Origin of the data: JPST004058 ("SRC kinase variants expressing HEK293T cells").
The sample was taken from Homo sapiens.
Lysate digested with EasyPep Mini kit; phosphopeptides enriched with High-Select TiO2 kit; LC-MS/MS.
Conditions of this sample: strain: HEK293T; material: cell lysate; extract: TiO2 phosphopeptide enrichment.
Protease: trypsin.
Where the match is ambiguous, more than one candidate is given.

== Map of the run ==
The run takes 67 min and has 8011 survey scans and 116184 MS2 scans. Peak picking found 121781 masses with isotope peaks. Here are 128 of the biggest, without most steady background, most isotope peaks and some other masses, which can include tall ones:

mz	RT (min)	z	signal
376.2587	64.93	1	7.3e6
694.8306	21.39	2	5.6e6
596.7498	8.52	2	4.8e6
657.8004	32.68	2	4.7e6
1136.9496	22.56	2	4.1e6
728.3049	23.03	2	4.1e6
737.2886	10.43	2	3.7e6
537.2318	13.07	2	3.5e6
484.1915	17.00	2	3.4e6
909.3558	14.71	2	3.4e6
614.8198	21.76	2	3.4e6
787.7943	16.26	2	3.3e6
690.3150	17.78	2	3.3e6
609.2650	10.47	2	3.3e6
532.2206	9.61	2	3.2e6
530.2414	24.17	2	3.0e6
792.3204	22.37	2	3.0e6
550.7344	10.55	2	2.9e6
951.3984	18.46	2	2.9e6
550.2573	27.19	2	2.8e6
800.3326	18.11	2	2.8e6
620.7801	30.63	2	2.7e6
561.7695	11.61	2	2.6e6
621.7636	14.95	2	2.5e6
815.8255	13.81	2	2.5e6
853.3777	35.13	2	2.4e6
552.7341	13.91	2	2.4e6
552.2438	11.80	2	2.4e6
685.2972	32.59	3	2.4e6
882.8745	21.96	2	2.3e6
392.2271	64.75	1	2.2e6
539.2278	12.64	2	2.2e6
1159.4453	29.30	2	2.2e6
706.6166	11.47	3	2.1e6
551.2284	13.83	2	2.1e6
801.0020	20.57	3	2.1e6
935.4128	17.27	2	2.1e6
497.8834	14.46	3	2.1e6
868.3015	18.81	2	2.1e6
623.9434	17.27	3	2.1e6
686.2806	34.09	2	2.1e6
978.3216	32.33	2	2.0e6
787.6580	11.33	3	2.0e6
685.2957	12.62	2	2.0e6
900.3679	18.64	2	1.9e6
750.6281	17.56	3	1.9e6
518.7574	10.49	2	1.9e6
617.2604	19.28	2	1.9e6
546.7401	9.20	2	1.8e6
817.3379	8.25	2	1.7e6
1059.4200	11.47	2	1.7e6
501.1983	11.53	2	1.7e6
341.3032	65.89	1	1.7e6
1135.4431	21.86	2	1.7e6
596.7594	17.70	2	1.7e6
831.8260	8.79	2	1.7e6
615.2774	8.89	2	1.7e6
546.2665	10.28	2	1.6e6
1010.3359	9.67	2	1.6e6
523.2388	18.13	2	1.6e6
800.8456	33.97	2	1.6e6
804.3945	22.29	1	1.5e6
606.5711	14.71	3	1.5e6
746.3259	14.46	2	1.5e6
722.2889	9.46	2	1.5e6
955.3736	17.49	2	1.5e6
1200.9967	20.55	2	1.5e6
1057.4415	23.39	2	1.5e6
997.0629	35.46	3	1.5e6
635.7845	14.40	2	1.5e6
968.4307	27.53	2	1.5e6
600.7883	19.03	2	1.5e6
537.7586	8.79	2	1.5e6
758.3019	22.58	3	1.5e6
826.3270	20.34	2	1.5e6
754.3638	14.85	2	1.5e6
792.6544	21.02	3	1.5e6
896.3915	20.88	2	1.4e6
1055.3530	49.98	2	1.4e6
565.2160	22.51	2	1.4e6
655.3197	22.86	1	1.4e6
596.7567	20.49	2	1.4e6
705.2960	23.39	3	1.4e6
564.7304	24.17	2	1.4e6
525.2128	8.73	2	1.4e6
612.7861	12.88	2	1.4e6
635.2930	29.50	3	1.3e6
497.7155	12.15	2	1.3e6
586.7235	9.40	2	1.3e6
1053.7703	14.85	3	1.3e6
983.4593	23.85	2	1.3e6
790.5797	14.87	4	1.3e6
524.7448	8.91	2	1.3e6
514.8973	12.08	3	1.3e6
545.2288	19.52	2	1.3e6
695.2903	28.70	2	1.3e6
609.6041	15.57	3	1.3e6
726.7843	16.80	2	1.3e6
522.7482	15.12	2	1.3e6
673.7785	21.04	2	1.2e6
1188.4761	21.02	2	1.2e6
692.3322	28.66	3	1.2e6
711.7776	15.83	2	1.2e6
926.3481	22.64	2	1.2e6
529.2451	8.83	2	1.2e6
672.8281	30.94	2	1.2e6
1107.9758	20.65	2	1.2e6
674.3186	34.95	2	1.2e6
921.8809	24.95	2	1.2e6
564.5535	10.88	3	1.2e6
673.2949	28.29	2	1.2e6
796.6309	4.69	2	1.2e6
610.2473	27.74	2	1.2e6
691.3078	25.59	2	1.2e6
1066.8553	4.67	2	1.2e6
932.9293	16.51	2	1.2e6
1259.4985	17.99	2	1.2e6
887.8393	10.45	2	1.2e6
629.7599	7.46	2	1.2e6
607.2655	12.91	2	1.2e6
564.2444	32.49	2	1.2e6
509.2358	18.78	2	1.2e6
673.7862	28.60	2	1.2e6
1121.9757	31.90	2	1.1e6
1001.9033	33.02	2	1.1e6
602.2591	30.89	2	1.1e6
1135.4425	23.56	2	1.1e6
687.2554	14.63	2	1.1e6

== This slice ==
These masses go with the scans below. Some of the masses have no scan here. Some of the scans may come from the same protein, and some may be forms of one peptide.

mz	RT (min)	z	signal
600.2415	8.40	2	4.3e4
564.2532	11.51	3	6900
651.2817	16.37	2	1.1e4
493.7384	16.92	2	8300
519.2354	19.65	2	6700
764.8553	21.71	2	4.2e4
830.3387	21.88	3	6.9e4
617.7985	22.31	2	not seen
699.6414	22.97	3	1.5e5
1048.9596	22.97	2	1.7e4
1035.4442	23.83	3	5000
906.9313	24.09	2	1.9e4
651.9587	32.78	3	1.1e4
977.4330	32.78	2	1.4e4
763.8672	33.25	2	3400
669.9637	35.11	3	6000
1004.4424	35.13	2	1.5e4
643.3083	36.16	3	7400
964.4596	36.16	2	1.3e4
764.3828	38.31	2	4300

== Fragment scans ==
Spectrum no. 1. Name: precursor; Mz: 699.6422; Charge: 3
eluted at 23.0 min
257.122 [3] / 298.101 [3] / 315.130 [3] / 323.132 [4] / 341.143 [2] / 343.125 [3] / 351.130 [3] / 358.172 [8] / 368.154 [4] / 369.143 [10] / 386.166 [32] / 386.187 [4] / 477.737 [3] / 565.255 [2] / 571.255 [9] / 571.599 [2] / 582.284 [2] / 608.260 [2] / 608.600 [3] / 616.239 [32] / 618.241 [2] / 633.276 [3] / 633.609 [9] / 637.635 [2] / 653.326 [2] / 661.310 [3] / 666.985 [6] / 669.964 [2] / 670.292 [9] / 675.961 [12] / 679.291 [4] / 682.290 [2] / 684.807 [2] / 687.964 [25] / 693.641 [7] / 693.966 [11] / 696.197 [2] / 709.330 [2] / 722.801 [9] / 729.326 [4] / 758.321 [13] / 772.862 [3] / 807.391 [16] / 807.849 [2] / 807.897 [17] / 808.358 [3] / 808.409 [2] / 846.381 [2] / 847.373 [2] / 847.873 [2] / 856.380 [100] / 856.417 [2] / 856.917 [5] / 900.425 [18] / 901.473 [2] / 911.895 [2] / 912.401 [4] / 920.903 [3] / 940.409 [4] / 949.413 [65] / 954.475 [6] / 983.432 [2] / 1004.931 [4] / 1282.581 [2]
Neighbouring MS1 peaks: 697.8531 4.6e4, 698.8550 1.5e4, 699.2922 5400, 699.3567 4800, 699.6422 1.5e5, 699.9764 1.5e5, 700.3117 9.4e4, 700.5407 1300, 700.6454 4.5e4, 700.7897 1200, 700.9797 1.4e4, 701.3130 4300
Likeliest peptide: AQGEPVAGHES(+79.97)PKIPY(+79.97)EK (firm)
Protein: Protein transport protein Sec31A (SEC31A, O94979)
Peak labels:
616.239,y4
729.326,y5
954.475,y7
477.737,y7 2+
722.801,y11 2+
758.321,y12 2+
807.849,y13 2+
856.380,y14 2+
920.903,y15 2+
949.413,y16 2+
633.276,y16 3+
675.961,y17 3+
257.122,b3
386.166,b4
582.284,b6
653.326,b7
684.807,b13 2+
709.330,y12-H3PO4 2+
807.391,y14-H3PO4 2+
847.373,y14-H2O 2+
847.873,y14-NH3 2+
911.895,y15-H2O 2+
912.401,y15-NH3 2+
900.425,y16-H3PO4 2+
940.409,y16-H2O 2+
1004.931,y17-NH3 2+
368.154,b4-H2O
369.143,b4-NH3
565.255,b6-NH3
358.172,a4
666.985,precursor-H3PO4 3+
693.641,precursor-H2O 3+
693.966,precursor-NH3 3+
315.130,internal QGE
807.897,y14-H3PO4 2+ M+1
808.358,y13 2+ M+1

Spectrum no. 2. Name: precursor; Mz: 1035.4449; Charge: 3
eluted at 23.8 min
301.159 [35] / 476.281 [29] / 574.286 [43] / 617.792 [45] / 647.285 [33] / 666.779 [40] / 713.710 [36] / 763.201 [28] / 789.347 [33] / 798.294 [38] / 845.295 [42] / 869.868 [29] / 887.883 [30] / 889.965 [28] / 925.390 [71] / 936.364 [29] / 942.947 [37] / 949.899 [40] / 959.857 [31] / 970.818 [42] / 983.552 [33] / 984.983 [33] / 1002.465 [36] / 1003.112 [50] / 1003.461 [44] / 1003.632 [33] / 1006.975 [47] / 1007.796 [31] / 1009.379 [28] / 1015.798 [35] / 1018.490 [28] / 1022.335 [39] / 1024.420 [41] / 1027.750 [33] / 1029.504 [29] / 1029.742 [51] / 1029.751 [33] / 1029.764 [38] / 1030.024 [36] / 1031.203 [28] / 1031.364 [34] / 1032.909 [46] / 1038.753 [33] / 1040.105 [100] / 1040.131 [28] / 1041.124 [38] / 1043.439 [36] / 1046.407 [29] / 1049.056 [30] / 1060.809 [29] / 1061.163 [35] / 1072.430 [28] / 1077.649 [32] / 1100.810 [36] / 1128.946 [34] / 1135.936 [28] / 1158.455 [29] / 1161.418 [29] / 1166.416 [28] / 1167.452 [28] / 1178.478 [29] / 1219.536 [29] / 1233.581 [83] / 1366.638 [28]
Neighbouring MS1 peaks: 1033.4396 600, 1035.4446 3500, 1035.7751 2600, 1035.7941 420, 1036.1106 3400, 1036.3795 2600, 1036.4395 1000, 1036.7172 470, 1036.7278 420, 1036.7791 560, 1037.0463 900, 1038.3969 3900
Likeliest peptide: EQDNS(+79.97)ES(+79.97)PNGRTSPLVSQNNEQGSTLR (speculative) or EQDNSES(+79.97)PNGRTS(+79.97)PLVSQNNEQGSTLR (speculative) or EQDNS(+79.97)ESPNGRTS(+79.97)PLVSQNNEQGSTLR (speculative)
The doubt is over which residue is modified.
Protein: Probable JmjC domain-containing histone demethylation protein 2C (JMJD1C, Q15652), if the peptide is right
Peak labels under the best match:
476.281,y4
1018.490,y9
1233.581,y11
936.364,b16 2+
1029.764,precursor-NH3 3+

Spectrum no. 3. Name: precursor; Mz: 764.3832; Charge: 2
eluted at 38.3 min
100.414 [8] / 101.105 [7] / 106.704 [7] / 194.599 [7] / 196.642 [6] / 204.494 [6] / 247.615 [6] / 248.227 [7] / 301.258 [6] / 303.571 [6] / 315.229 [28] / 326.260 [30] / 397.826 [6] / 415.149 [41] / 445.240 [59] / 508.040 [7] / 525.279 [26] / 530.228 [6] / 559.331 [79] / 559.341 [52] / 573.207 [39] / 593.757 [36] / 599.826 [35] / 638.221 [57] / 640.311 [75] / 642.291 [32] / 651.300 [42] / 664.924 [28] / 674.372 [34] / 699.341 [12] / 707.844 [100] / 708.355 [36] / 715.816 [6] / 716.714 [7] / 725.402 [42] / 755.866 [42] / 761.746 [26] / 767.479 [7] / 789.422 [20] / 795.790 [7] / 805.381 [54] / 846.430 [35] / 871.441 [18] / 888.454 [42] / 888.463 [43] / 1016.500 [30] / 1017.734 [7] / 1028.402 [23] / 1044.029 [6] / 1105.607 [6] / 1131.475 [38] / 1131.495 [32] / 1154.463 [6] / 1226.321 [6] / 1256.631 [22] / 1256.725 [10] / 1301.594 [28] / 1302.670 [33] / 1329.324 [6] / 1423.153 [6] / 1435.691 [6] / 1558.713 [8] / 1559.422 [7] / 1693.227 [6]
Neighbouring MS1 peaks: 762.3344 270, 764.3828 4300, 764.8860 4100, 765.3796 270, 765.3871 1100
Likeliest peptide: LIVAY(+79.97)VDDLDRR (good)
Protein: Transcription elongation regulator 1 (TCERG1, O14776)
Peak labels:
559.331,y4
888.454,y7
1131.475,y8
1301.594,y10
651.300,y10 2+
707.844,y11 2+
640.311,b5
642.291,y10-H2O 2+
755.866,precursor-NH3 2+

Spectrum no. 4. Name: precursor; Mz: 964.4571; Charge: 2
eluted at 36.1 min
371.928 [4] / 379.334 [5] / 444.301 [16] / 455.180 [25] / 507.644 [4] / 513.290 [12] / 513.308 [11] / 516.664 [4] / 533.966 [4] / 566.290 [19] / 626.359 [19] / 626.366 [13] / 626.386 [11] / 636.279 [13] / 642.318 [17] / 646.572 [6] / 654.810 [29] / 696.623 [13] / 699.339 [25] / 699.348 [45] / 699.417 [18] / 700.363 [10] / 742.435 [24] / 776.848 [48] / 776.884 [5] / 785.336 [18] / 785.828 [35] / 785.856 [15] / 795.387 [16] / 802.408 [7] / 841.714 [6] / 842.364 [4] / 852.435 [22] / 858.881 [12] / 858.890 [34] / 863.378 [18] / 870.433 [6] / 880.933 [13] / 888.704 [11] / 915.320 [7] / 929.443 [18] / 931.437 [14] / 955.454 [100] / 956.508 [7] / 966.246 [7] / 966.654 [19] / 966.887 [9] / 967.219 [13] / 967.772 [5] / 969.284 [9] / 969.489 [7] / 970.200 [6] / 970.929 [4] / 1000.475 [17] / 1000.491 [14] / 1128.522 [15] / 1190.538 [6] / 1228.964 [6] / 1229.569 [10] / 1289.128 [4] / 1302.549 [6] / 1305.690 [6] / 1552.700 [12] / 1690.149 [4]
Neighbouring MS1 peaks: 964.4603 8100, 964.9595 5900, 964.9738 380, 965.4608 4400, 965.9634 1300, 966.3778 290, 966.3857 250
Likeliest peptide: VIYHLDEEETPY(+79.97)LVK (firm)
Protein: Segment polarity protein dishevelled homolog DVL-2 (DVL2, O14641)
Peak labels:
699.348,y5
929.443,y7
1302.549,y10
1552.700,y12
776.848,y12 2+
513.290,b4
626.366,b5
870.433,b7
1128.522,b9
1229.569,b10
785.336,b12 2+
852.435,b7-H2O
654.810,b11-H2O 2+
955.454,precursor-H2O 2+

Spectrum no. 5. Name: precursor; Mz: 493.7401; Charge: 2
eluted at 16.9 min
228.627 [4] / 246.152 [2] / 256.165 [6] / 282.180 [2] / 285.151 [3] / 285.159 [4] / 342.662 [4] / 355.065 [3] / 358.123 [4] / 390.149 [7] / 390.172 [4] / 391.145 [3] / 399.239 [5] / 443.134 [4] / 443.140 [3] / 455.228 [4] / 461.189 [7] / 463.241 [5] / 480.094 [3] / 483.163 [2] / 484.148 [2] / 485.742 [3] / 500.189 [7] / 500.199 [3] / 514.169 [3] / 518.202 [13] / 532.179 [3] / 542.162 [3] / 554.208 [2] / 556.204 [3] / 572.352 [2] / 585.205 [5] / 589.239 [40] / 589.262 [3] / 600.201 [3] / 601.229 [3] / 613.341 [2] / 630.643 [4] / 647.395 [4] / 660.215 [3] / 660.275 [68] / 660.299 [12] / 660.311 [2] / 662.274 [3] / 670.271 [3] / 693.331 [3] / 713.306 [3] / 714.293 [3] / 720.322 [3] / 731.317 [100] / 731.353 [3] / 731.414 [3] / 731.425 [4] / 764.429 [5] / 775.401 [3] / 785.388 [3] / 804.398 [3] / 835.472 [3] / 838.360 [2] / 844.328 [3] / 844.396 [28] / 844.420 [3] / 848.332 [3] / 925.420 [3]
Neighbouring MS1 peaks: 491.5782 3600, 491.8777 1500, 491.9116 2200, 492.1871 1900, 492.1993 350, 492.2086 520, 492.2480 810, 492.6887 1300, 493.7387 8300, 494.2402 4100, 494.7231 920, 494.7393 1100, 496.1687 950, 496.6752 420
Likeliest peptide: AALAAAQY(+79.97)K (firm)
Protein: Probable JmjC domain-containing histone demethylation protein 2C (JMJD1C, Q15652)
Peak labels:
518.202,y3
589.239,y4
660.275,y5
731.317,y6
844.396,y7
256.165,b3
500.189,y3-H2O
714.293,y6-NH3
443.134,internal AQY(+79.97)
514.169,internal AAQY(+79.97)

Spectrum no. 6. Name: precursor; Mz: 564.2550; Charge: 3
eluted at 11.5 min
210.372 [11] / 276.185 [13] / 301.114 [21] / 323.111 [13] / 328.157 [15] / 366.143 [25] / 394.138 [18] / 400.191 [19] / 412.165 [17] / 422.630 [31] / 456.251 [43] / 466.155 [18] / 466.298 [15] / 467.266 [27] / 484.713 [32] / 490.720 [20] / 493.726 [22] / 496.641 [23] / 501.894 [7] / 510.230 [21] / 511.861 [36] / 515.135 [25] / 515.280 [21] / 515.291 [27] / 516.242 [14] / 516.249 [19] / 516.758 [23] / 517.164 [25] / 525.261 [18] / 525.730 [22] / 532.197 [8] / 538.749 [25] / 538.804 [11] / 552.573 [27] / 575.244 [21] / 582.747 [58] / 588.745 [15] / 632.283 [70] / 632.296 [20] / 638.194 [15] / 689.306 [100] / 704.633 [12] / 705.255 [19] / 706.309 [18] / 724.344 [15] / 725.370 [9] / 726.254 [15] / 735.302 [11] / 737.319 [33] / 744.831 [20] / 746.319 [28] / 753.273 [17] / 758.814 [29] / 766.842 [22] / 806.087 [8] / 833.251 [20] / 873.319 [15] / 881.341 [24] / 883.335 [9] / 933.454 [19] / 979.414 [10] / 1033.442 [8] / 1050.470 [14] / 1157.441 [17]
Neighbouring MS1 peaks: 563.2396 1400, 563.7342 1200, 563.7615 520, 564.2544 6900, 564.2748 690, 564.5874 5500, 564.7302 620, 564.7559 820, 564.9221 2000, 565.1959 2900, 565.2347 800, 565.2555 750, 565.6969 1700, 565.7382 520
Likeliest peptide: ANQNVNAVHSHY(+79.97)TR (good)
Protein: Probable JmjC domain-containing histone demethylation protein 2C (JMJD1C, Q15652)
Peak labels:
979.414,y7
1050.470,y8
525.730,y8 2+
582.747,y9 2+
632.283,y10 2+
689.306,y11 2+
758.814,b13 2+
726.254,y5-NH3
1033.442,y8-NH3
744.831,y12-NH3 2+
510.230,b5-NH3

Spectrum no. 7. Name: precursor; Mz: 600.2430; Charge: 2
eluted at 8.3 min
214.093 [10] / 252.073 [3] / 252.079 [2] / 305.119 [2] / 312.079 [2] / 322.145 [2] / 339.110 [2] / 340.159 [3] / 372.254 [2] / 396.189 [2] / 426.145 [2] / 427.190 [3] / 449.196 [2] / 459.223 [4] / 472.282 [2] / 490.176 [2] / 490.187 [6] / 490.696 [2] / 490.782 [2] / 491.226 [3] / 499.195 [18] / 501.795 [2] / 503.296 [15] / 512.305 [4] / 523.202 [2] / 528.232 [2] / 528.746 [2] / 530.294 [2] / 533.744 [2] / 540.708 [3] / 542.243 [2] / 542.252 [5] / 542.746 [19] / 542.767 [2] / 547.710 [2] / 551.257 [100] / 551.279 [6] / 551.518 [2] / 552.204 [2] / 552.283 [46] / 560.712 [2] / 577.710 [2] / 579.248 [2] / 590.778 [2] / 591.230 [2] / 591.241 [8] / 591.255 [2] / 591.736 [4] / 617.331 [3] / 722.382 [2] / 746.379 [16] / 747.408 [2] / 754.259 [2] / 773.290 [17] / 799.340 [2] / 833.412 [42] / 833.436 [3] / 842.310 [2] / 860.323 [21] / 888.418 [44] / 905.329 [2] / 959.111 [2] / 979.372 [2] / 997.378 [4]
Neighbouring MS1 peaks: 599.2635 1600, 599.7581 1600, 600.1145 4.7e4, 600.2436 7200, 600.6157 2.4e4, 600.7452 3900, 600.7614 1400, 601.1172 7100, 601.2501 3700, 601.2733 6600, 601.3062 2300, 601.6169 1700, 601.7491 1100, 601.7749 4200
Likeliest peptide: TTHSPY(+79.97)EER (good)
Protein: Putative RNA-binding protein 15B (RBM15B, Q8NDT2)
Peak labels:
773.290,y5
860.323,y6
997.378,y7
499.195,y7 2+
340.159,b3
427.190,b4
842.310,y6-H2O
979.372,y7-H2O
490.187,y7-H2O 2+
540.708,y8-H2O 2+
322.145,b3-H2O
551.257,precursor-H3PO4 2+
591.230,precursor-H2O 2+
591.736,precursor-NH3 2+

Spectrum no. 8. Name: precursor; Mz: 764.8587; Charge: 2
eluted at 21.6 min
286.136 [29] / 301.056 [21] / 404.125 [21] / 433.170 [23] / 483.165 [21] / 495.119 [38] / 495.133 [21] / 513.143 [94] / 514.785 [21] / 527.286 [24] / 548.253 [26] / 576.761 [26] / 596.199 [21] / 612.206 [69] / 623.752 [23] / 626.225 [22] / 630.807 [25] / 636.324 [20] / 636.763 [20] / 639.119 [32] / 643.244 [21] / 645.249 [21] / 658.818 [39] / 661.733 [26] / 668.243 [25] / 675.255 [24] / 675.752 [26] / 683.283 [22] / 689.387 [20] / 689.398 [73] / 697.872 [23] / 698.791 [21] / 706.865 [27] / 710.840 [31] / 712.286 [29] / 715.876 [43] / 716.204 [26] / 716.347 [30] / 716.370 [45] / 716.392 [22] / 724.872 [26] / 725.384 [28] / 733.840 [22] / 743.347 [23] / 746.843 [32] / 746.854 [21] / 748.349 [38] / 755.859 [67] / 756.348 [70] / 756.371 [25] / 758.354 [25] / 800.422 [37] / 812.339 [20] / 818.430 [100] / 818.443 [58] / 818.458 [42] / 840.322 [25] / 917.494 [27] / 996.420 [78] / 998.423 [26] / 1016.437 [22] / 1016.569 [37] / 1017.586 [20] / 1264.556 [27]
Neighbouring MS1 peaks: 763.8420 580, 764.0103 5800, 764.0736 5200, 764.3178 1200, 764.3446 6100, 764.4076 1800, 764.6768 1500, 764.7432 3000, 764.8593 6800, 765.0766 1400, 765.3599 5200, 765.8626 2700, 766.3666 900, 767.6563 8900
Likeliest peptide: RC(+57.02)S(+79.97)RAVEGSGLTR (speculative) or RC(+57.02)SRAVEGS(+79.97)GLTR (speculative)
The doubt is over which residue is modified.
Protein: Isoform 1 of Adhesion G protein-coupled receptor A1 (ADGRA1, Q86SQ6-1), if the peptide is right
Peak labels under the best match:
818.443,y8
996.420,b8
800.422,y8-H2O
514.785,y10-NH3 2+
715.876,precursor-H3PO4 2+
755.859,precursor-H2O 2+
756.348,precursor-NH3 2+

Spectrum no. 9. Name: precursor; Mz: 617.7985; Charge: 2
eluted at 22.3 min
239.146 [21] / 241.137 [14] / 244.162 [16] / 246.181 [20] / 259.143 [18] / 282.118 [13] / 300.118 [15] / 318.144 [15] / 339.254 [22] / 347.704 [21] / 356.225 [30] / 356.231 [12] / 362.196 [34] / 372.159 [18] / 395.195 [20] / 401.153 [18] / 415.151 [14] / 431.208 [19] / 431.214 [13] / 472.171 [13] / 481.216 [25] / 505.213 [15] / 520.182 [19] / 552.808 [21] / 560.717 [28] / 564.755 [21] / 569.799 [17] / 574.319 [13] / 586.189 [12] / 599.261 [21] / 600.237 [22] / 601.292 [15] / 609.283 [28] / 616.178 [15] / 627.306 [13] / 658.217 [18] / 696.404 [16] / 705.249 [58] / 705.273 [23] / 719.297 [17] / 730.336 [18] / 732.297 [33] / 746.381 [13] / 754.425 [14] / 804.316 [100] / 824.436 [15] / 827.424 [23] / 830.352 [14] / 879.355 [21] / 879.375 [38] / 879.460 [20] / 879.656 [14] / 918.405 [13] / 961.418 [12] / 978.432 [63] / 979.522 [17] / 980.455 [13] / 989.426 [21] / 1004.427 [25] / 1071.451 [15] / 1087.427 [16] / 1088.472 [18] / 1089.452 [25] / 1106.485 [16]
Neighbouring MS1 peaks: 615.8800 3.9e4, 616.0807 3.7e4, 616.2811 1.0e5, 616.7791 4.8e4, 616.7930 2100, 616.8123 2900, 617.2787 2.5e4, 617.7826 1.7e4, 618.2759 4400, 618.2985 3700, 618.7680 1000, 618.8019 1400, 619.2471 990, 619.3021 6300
Likeliest peptide: KQVFDQY(+79.97)VK (firm)
Protein: Transcription elongation regulator 1 (TCERG1, O14776)
Peak labels:
246.181,y2
732.297,y5
879.355,y6
978.432,y7
1106.485,y8
356.231,b3
746.381,b6
989.426,b7
1088.472,b8
599.261,y4-H2O
600.237,y4-NH3
961.418,y7-NH3
481.216,y7-NH3 2+
1089.452,y8-NH3
239.146,b2-H2O
601.292,b5-NH3
1071.451,b8-NH3
609.283,precursor-NH3 2+
586.189,internal DQY(+79.97)V

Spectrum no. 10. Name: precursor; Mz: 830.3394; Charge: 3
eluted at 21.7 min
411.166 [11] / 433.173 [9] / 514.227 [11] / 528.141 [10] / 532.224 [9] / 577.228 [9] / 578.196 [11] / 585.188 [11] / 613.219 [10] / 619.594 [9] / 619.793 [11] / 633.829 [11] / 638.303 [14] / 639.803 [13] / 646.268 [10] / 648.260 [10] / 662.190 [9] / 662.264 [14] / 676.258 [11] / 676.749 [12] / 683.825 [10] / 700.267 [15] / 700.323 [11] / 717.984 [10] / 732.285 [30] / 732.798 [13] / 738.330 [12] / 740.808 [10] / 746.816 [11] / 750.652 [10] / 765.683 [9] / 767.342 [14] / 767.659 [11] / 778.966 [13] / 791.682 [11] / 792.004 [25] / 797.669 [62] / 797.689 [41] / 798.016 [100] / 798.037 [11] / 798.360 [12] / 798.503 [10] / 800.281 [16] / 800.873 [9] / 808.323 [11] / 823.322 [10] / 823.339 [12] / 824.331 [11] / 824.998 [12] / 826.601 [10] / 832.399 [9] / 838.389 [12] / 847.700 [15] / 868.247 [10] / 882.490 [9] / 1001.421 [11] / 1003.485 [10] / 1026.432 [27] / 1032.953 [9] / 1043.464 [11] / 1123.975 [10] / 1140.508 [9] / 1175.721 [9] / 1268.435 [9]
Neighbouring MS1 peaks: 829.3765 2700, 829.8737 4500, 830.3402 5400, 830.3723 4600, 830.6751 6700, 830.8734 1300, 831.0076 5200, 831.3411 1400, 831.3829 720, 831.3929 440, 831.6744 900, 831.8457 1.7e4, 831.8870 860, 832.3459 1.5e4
Likeliest peptide: (-17.03)-QESC(+57.02)S(+79.97)PHHPQVLAQQGSGSS(+79.97)PK (tentative) or (-17.03)-QESC(+57.02)S(+79.97)PHHPQVLAQQGS(+79.97)GSSPK (speculative) or (-17.03)-QESC(+57.02)S(+79.97)PHHPQVLAQQGSGS(+79.97)SPK (speculative)
The doubt is over which residue is modified.
Protein: Zinc finger protein 687 (ZNF687, Q8N1G0)
Peak labels under the best match:
411.166,y3
1026.432,y10
619.793,y12 2+
683.825,y13 2+
800.873,y15 2+
1001.421,y18 2+
732.285,b12 2+
1140.508,y21-H3PO4 2+
577.228,b10-H3PO4 2+
823.322,b14-NH3 2+
797.669,precursor-H3PO4 3+
824.331,precursor-H2O 3+

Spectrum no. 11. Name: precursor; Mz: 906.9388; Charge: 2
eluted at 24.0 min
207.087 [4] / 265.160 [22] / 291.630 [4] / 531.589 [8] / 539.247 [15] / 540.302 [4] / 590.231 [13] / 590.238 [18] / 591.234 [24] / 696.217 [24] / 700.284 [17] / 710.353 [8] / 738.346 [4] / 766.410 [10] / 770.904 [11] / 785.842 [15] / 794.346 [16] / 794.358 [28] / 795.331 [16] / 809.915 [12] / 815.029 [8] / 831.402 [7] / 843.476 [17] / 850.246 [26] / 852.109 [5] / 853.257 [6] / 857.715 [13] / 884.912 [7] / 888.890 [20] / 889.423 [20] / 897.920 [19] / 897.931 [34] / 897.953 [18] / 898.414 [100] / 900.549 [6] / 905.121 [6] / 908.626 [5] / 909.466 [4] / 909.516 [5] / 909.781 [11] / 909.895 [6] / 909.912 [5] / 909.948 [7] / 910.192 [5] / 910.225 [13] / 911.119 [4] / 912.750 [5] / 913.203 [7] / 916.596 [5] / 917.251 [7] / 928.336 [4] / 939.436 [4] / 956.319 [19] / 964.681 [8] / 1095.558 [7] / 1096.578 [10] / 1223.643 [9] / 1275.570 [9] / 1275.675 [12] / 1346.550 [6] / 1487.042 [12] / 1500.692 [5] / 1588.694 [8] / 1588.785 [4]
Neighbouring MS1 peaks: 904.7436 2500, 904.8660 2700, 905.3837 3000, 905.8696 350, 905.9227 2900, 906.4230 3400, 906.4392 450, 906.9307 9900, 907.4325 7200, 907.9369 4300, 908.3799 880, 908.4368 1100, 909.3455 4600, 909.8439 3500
Likeliest peptide: KPSPQEVSELQATY(+79.97)R (good)
Protein: Activating signal cointegrator 1 (TRIP4, Q15650)
Peak labels:
590.231,y4
1275.570,y10
1500.692,y12
794.358,y13 2+
766.410,b7
1095.558,b10
1223.643,b11
700.284,y5-H2O
785.842,y13-NH3 2+
897.920,precursor-H2O 2+
898.414,precursor-NH3 2+
539.247,internal PSPQE

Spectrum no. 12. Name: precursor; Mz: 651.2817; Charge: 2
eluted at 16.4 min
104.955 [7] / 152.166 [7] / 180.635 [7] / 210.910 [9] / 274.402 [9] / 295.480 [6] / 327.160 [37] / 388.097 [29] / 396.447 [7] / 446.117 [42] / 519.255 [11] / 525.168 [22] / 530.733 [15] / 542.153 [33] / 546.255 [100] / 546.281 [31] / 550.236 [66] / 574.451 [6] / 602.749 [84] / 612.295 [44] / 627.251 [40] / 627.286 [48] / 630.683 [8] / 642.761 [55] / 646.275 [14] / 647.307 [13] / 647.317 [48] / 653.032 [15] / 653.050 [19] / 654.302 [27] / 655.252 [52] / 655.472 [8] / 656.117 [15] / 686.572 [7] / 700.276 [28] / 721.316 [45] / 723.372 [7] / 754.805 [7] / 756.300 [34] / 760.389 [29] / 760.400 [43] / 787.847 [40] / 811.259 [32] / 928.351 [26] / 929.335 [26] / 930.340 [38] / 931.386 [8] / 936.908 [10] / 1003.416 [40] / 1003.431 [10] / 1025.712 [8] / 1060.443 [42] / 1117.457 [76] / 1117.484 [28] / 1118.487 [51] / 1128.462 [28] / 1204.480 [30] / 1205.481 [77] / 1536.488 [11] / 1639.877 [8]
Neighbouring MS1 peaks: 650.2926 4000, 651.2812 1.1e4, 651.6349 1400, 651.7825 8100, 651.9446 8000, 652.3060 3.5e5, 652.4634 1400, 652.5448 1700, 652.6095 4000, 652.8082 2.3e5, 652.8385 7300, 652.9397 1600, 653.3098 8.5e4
Likeliest peptide: PSGGY(+79.97)ITGDQAR (firm)
Protein: Intersectin-2 (ITSN2, Q9NZM3)
Peak labels:
546.255,y5
647.307,y6
760.400,y7
1003.431,y8
1060.443,y9
530.733,y9 2+
1117.457,y10
1204.480,y11
602.749,y11 2+
655.252,b6
756.300,b7
928.351,b9
550.236,y10-H2O 2+
627.251,a6
642.761,precursor-NH3 2+

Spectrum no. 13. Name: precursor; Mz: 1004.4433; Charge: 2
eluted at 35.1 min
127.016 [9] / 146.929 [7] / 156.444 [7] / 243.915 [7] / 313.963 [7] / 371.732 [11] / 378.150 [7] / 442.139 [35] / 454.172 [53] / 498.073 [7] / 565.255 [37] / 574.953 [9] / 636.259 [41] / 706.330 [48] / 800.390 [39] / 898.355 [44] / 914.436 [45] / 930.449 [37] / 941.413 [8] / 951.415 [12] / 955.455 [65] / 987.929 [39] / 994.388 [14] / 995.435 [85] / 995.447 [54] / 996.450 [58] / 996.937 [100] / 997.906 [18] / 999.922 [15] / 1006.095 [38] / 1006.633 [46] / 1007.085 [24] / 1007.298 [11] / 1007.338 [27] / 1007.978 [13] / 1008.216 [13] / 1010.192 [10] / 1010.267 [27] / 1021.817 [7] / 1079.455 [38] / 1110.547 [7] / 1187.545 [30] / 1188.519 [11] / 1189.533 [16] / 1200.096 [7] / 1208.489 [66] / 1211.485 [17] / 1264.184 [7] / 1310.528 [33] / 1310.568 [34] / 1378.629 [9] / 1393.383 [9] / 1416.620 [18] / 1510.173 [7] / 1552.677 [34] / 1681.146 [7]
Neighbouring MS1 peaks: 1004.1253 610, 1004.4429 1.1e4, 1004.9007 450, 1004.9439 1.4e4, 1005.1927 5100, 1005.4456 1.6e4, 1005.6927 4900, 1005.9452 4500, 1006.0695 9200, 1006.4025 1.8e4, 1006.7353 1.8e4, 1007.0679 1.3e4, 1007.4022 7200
Compared with scan 4, this peptide measures about 79.97 Da heavier. The peaks in common include scan 4's y12. Shifted by that mass: that scan's b5 to 706.330, b9 to 1208.489.
Likeliest peptide: VIY(+79.97)HLDEEETPY(+79.97)LVK (good)
Protein: Segment polarity protein dishevelled homolog DVL-2 (DVL2, O14641)
Peak labels:
800.390,y6
1187.545,y9
1552.677,y12
898.355,y13 2+
706.330,b5
1079.455,b8
1208.489,b9
955.455,precursor-H3PO4 2+
995.435,precursor-H2O 2+
442.139,internal TPY(+79.97)
454.172,internal PY(+79.97)L

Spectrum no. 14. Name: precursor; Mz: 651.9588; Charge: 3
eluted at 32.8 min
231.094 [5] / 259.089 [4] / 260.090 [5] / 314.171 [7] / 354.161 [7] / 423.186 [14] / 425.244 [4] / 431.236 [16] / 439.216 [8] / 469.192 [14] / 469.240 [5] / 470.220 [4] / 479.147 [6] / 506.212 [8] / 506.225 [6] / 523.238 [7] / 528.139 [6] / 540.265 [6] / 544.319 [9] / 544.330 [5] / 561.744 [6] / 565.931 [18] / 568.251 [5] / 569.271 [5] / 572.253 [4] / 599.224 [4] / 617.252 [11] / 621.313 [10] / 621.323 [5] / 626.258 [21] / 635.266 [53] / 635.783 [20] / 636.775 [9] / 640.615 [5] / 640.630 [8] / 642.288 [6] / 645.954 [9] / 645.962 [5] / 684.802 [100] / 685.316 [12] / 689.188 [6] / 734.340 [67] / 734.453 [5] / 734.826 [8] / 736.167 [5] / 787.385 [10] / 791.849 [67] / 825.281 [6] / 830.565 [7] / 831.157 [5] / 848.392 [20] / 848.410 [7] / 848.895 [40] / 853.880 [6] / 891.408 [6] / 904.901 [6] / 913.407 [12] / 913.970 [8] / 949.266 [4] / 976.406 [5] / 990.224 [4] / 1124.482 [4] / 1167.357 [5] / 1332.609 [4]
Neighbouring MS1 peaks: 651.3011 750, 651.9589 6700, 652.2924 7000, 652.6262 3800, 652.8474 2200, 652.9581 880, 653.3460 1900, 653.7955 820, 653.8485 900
Likeliest peptide: EELDVVEESHY(+79.97)IQQR (firm)
Protein: DNA excision repair protein ERCC-6-like (ERCC6L, Q2NKX8)
Peak labels:
431.236,y3
544.319,y4
506.225,y7 2+
635.266,y9 2+
684.802,y10 2+
734.340,y11 2+
791.849,y12 2+
848.392,y13 2+
565.931,y13 3+
259.089,b2
561.744,y8-H2O 2+
626.258,y9-H2O 2+
354.161,b3-H2O
469.192,b4-H2O
231.094,a2
645.954,precursor-H2O 3+
314.171,internal DVV
848.895,y13 2+ M+1

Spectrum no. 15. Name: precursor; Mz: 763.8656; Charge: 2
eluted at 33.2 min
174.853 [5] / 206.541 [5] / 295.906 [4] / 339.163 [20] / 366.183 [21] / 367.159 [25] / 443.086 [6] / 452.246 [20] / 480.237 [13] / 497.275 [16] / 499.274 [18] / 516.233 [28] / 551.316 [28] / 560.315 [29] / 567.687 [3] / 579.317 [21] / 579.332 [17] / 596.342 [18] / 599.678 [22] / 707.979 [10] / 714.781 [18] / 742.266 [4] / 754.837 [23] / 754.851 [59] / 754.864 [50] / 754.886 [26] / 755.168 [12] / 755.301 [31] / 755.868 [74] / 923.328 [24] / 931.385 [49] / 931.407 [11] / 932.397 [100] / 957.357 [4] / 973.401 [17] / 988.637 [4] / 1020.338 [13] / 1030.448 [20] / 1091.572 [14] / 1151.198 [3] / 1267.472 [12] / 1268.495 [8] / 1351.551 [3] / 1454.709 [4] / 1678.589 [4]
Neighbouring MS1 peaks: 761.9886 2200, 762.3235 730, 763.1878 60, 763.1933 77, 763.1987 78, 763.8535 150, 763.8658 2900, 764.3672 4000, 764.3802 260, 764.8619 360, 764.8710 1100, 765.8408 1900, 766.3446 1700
Likeliest peptide: QPSALVPSVTEY(+79.97)R (tentative)
Protein: Myb-related protein B (MYBL2, P10244), if the peptide is right
Peak labels:
931.385,y7
1030.448,y8
497.275,b5
596.342,b6
366.183,b4-H2O
367.159,b4-NH3
480.237,b5-NH3
579.317,b6-NH3
1091.572,b11-H2O
754.864,precursor-H2O 2+

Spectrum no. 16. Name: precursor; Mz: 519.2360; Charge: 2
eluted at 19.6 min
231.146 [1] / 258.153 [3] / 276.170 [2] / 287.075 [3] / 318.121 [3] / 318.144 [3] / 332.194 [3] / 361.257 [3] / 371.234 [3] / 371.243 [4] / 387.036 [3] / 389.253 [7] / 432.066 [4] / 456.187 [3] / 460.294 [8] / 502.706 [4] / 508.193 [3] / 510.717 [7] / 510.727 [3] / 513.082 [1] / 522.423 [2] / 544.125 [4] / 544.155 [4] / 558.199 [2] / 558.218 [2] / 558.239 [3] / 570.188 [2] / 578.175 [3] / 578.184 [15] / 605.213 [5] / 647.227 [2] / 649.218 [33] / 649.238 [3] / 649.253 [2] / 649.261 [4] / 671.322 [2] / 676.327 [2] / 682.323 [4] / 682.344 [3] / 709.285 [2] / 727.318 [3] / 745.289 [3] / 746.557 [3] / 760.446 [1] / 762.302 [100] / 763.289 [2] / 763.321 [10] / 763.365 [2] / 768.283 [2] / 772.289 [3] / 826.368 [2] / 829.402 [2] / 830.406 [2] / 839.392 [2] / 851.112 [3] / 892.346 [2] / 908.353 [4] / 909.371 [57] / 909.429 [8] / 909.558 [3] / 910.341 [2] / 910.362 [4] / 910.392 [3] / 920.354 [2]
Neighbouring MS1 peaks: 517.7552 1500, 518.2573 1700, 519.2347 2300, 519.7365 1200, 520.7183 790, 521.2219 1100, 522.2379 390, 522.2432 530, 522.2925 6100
Likeliest peptide: KFIAY(+79.97)C(+57.02)R (firm)
Protein: DNA replication licensing factor MCM5 (MCM5, P33992)
Peak labels:
578.175,y3
649.218,y4
762.302,y5
909.371,y6
276.170,b2
389.253,b3
460.294,b4
318.121,y2-NH3
892.346,y6-NH3
371.243,b3-H2O
361.257,a3
510.717,precursor-NH3 2+

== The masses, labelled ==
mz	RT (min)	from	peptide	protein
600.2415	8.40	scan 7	TTHSPY(+79.97)EER	RBM15B
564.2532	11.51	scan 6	ANQNVNAVHSHY(+79.97)TR	JMJD1C
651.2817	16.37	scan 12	PSGGY(+79.97)ITGDQAR	ITSN2
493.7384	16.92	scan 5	AALAAAQY(+79.97)K	JMJD1C
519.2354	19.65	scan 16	KFIAY(+79.97)C(+57.02)R	MCM5
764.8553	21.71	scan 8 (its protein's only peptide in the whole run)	RC(+57.02)S(+79.97)RAVEGSGLTR (only a guess)	ADGRA1, if the peptide is right (rests on one peptide)
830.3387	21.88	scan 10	(-17.03)-QESC(+57.02)S(+79.97)PHHPQVLAQQGSGSS(+79.97)PK (site uncertain)	ZNF687
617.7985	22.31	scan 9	KQVFDQY(+79.97)VK	TCERG1
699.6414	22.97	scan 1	AQGEPVAGHES(+79.97)PKIPY(+79.97)EK	SEC31A
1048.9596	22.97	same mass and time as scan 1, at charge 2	AQGEPVAGHES(+79.97)PKIPY(+79.97)EK	SEC31A
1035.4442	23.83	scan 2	EQDNS(+79.97)ES(+79.97)PNGRTSPLVSQNNEQGSTLR (only a guess)	JMJD1C, if the peptide is right
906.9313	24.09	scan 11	KPSPQEVSELQATY(+79.97)R	TRIP4
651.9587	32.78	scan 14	EELDVVEESHY(+79.97)IQQR	ERCC6L
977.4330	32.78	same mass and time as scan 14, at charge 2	EELDVVEESHY(+79.97)IQQR	ERCC6L
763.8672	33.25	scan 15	QPSALVPSVTEY(+79.97)R (uncertain)	MYBL2, if the peptide is right
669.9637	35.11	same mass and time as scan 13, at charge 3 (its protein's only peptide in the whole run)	VIY(+79.97)HLDEEETPY(+79.97)LVK	DVL2 (rests on one peptide)
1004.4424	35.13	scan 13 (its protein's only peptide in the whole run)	VIY(+79.97)HLDEEETPY(+79.97)LVK	DVL2 (rests on one peptide)
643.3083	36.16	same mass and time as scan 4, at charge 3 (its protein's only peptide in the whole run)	VIYHLDEEETPY(+79.97)LVK	DVL2 (rests on one peptide)
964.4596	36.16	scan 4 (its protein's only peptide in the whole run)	VIYHLDEEETPY(+79.97)LVK	DVL2 (rests on one peptide)
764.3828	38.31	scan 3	LIVAY(+79.97)VDDLDRR	TCERG1

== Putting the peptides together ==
- Scans 3 and 9: 2 peptides of Transcription elongation regulator 1 (TCERG1, O14776). These scans cover residues 703-711 and 1070-1081 of its 1098 residues.
- Scans 5 and 6: 2 peptides of Probable JmjC domain-containing histone demethylation protein 2C (JMJD1C, Q15652). These scans cover residues 266-279 and 1487-1495 of its 2540 residues. Scan 2 may belong here too.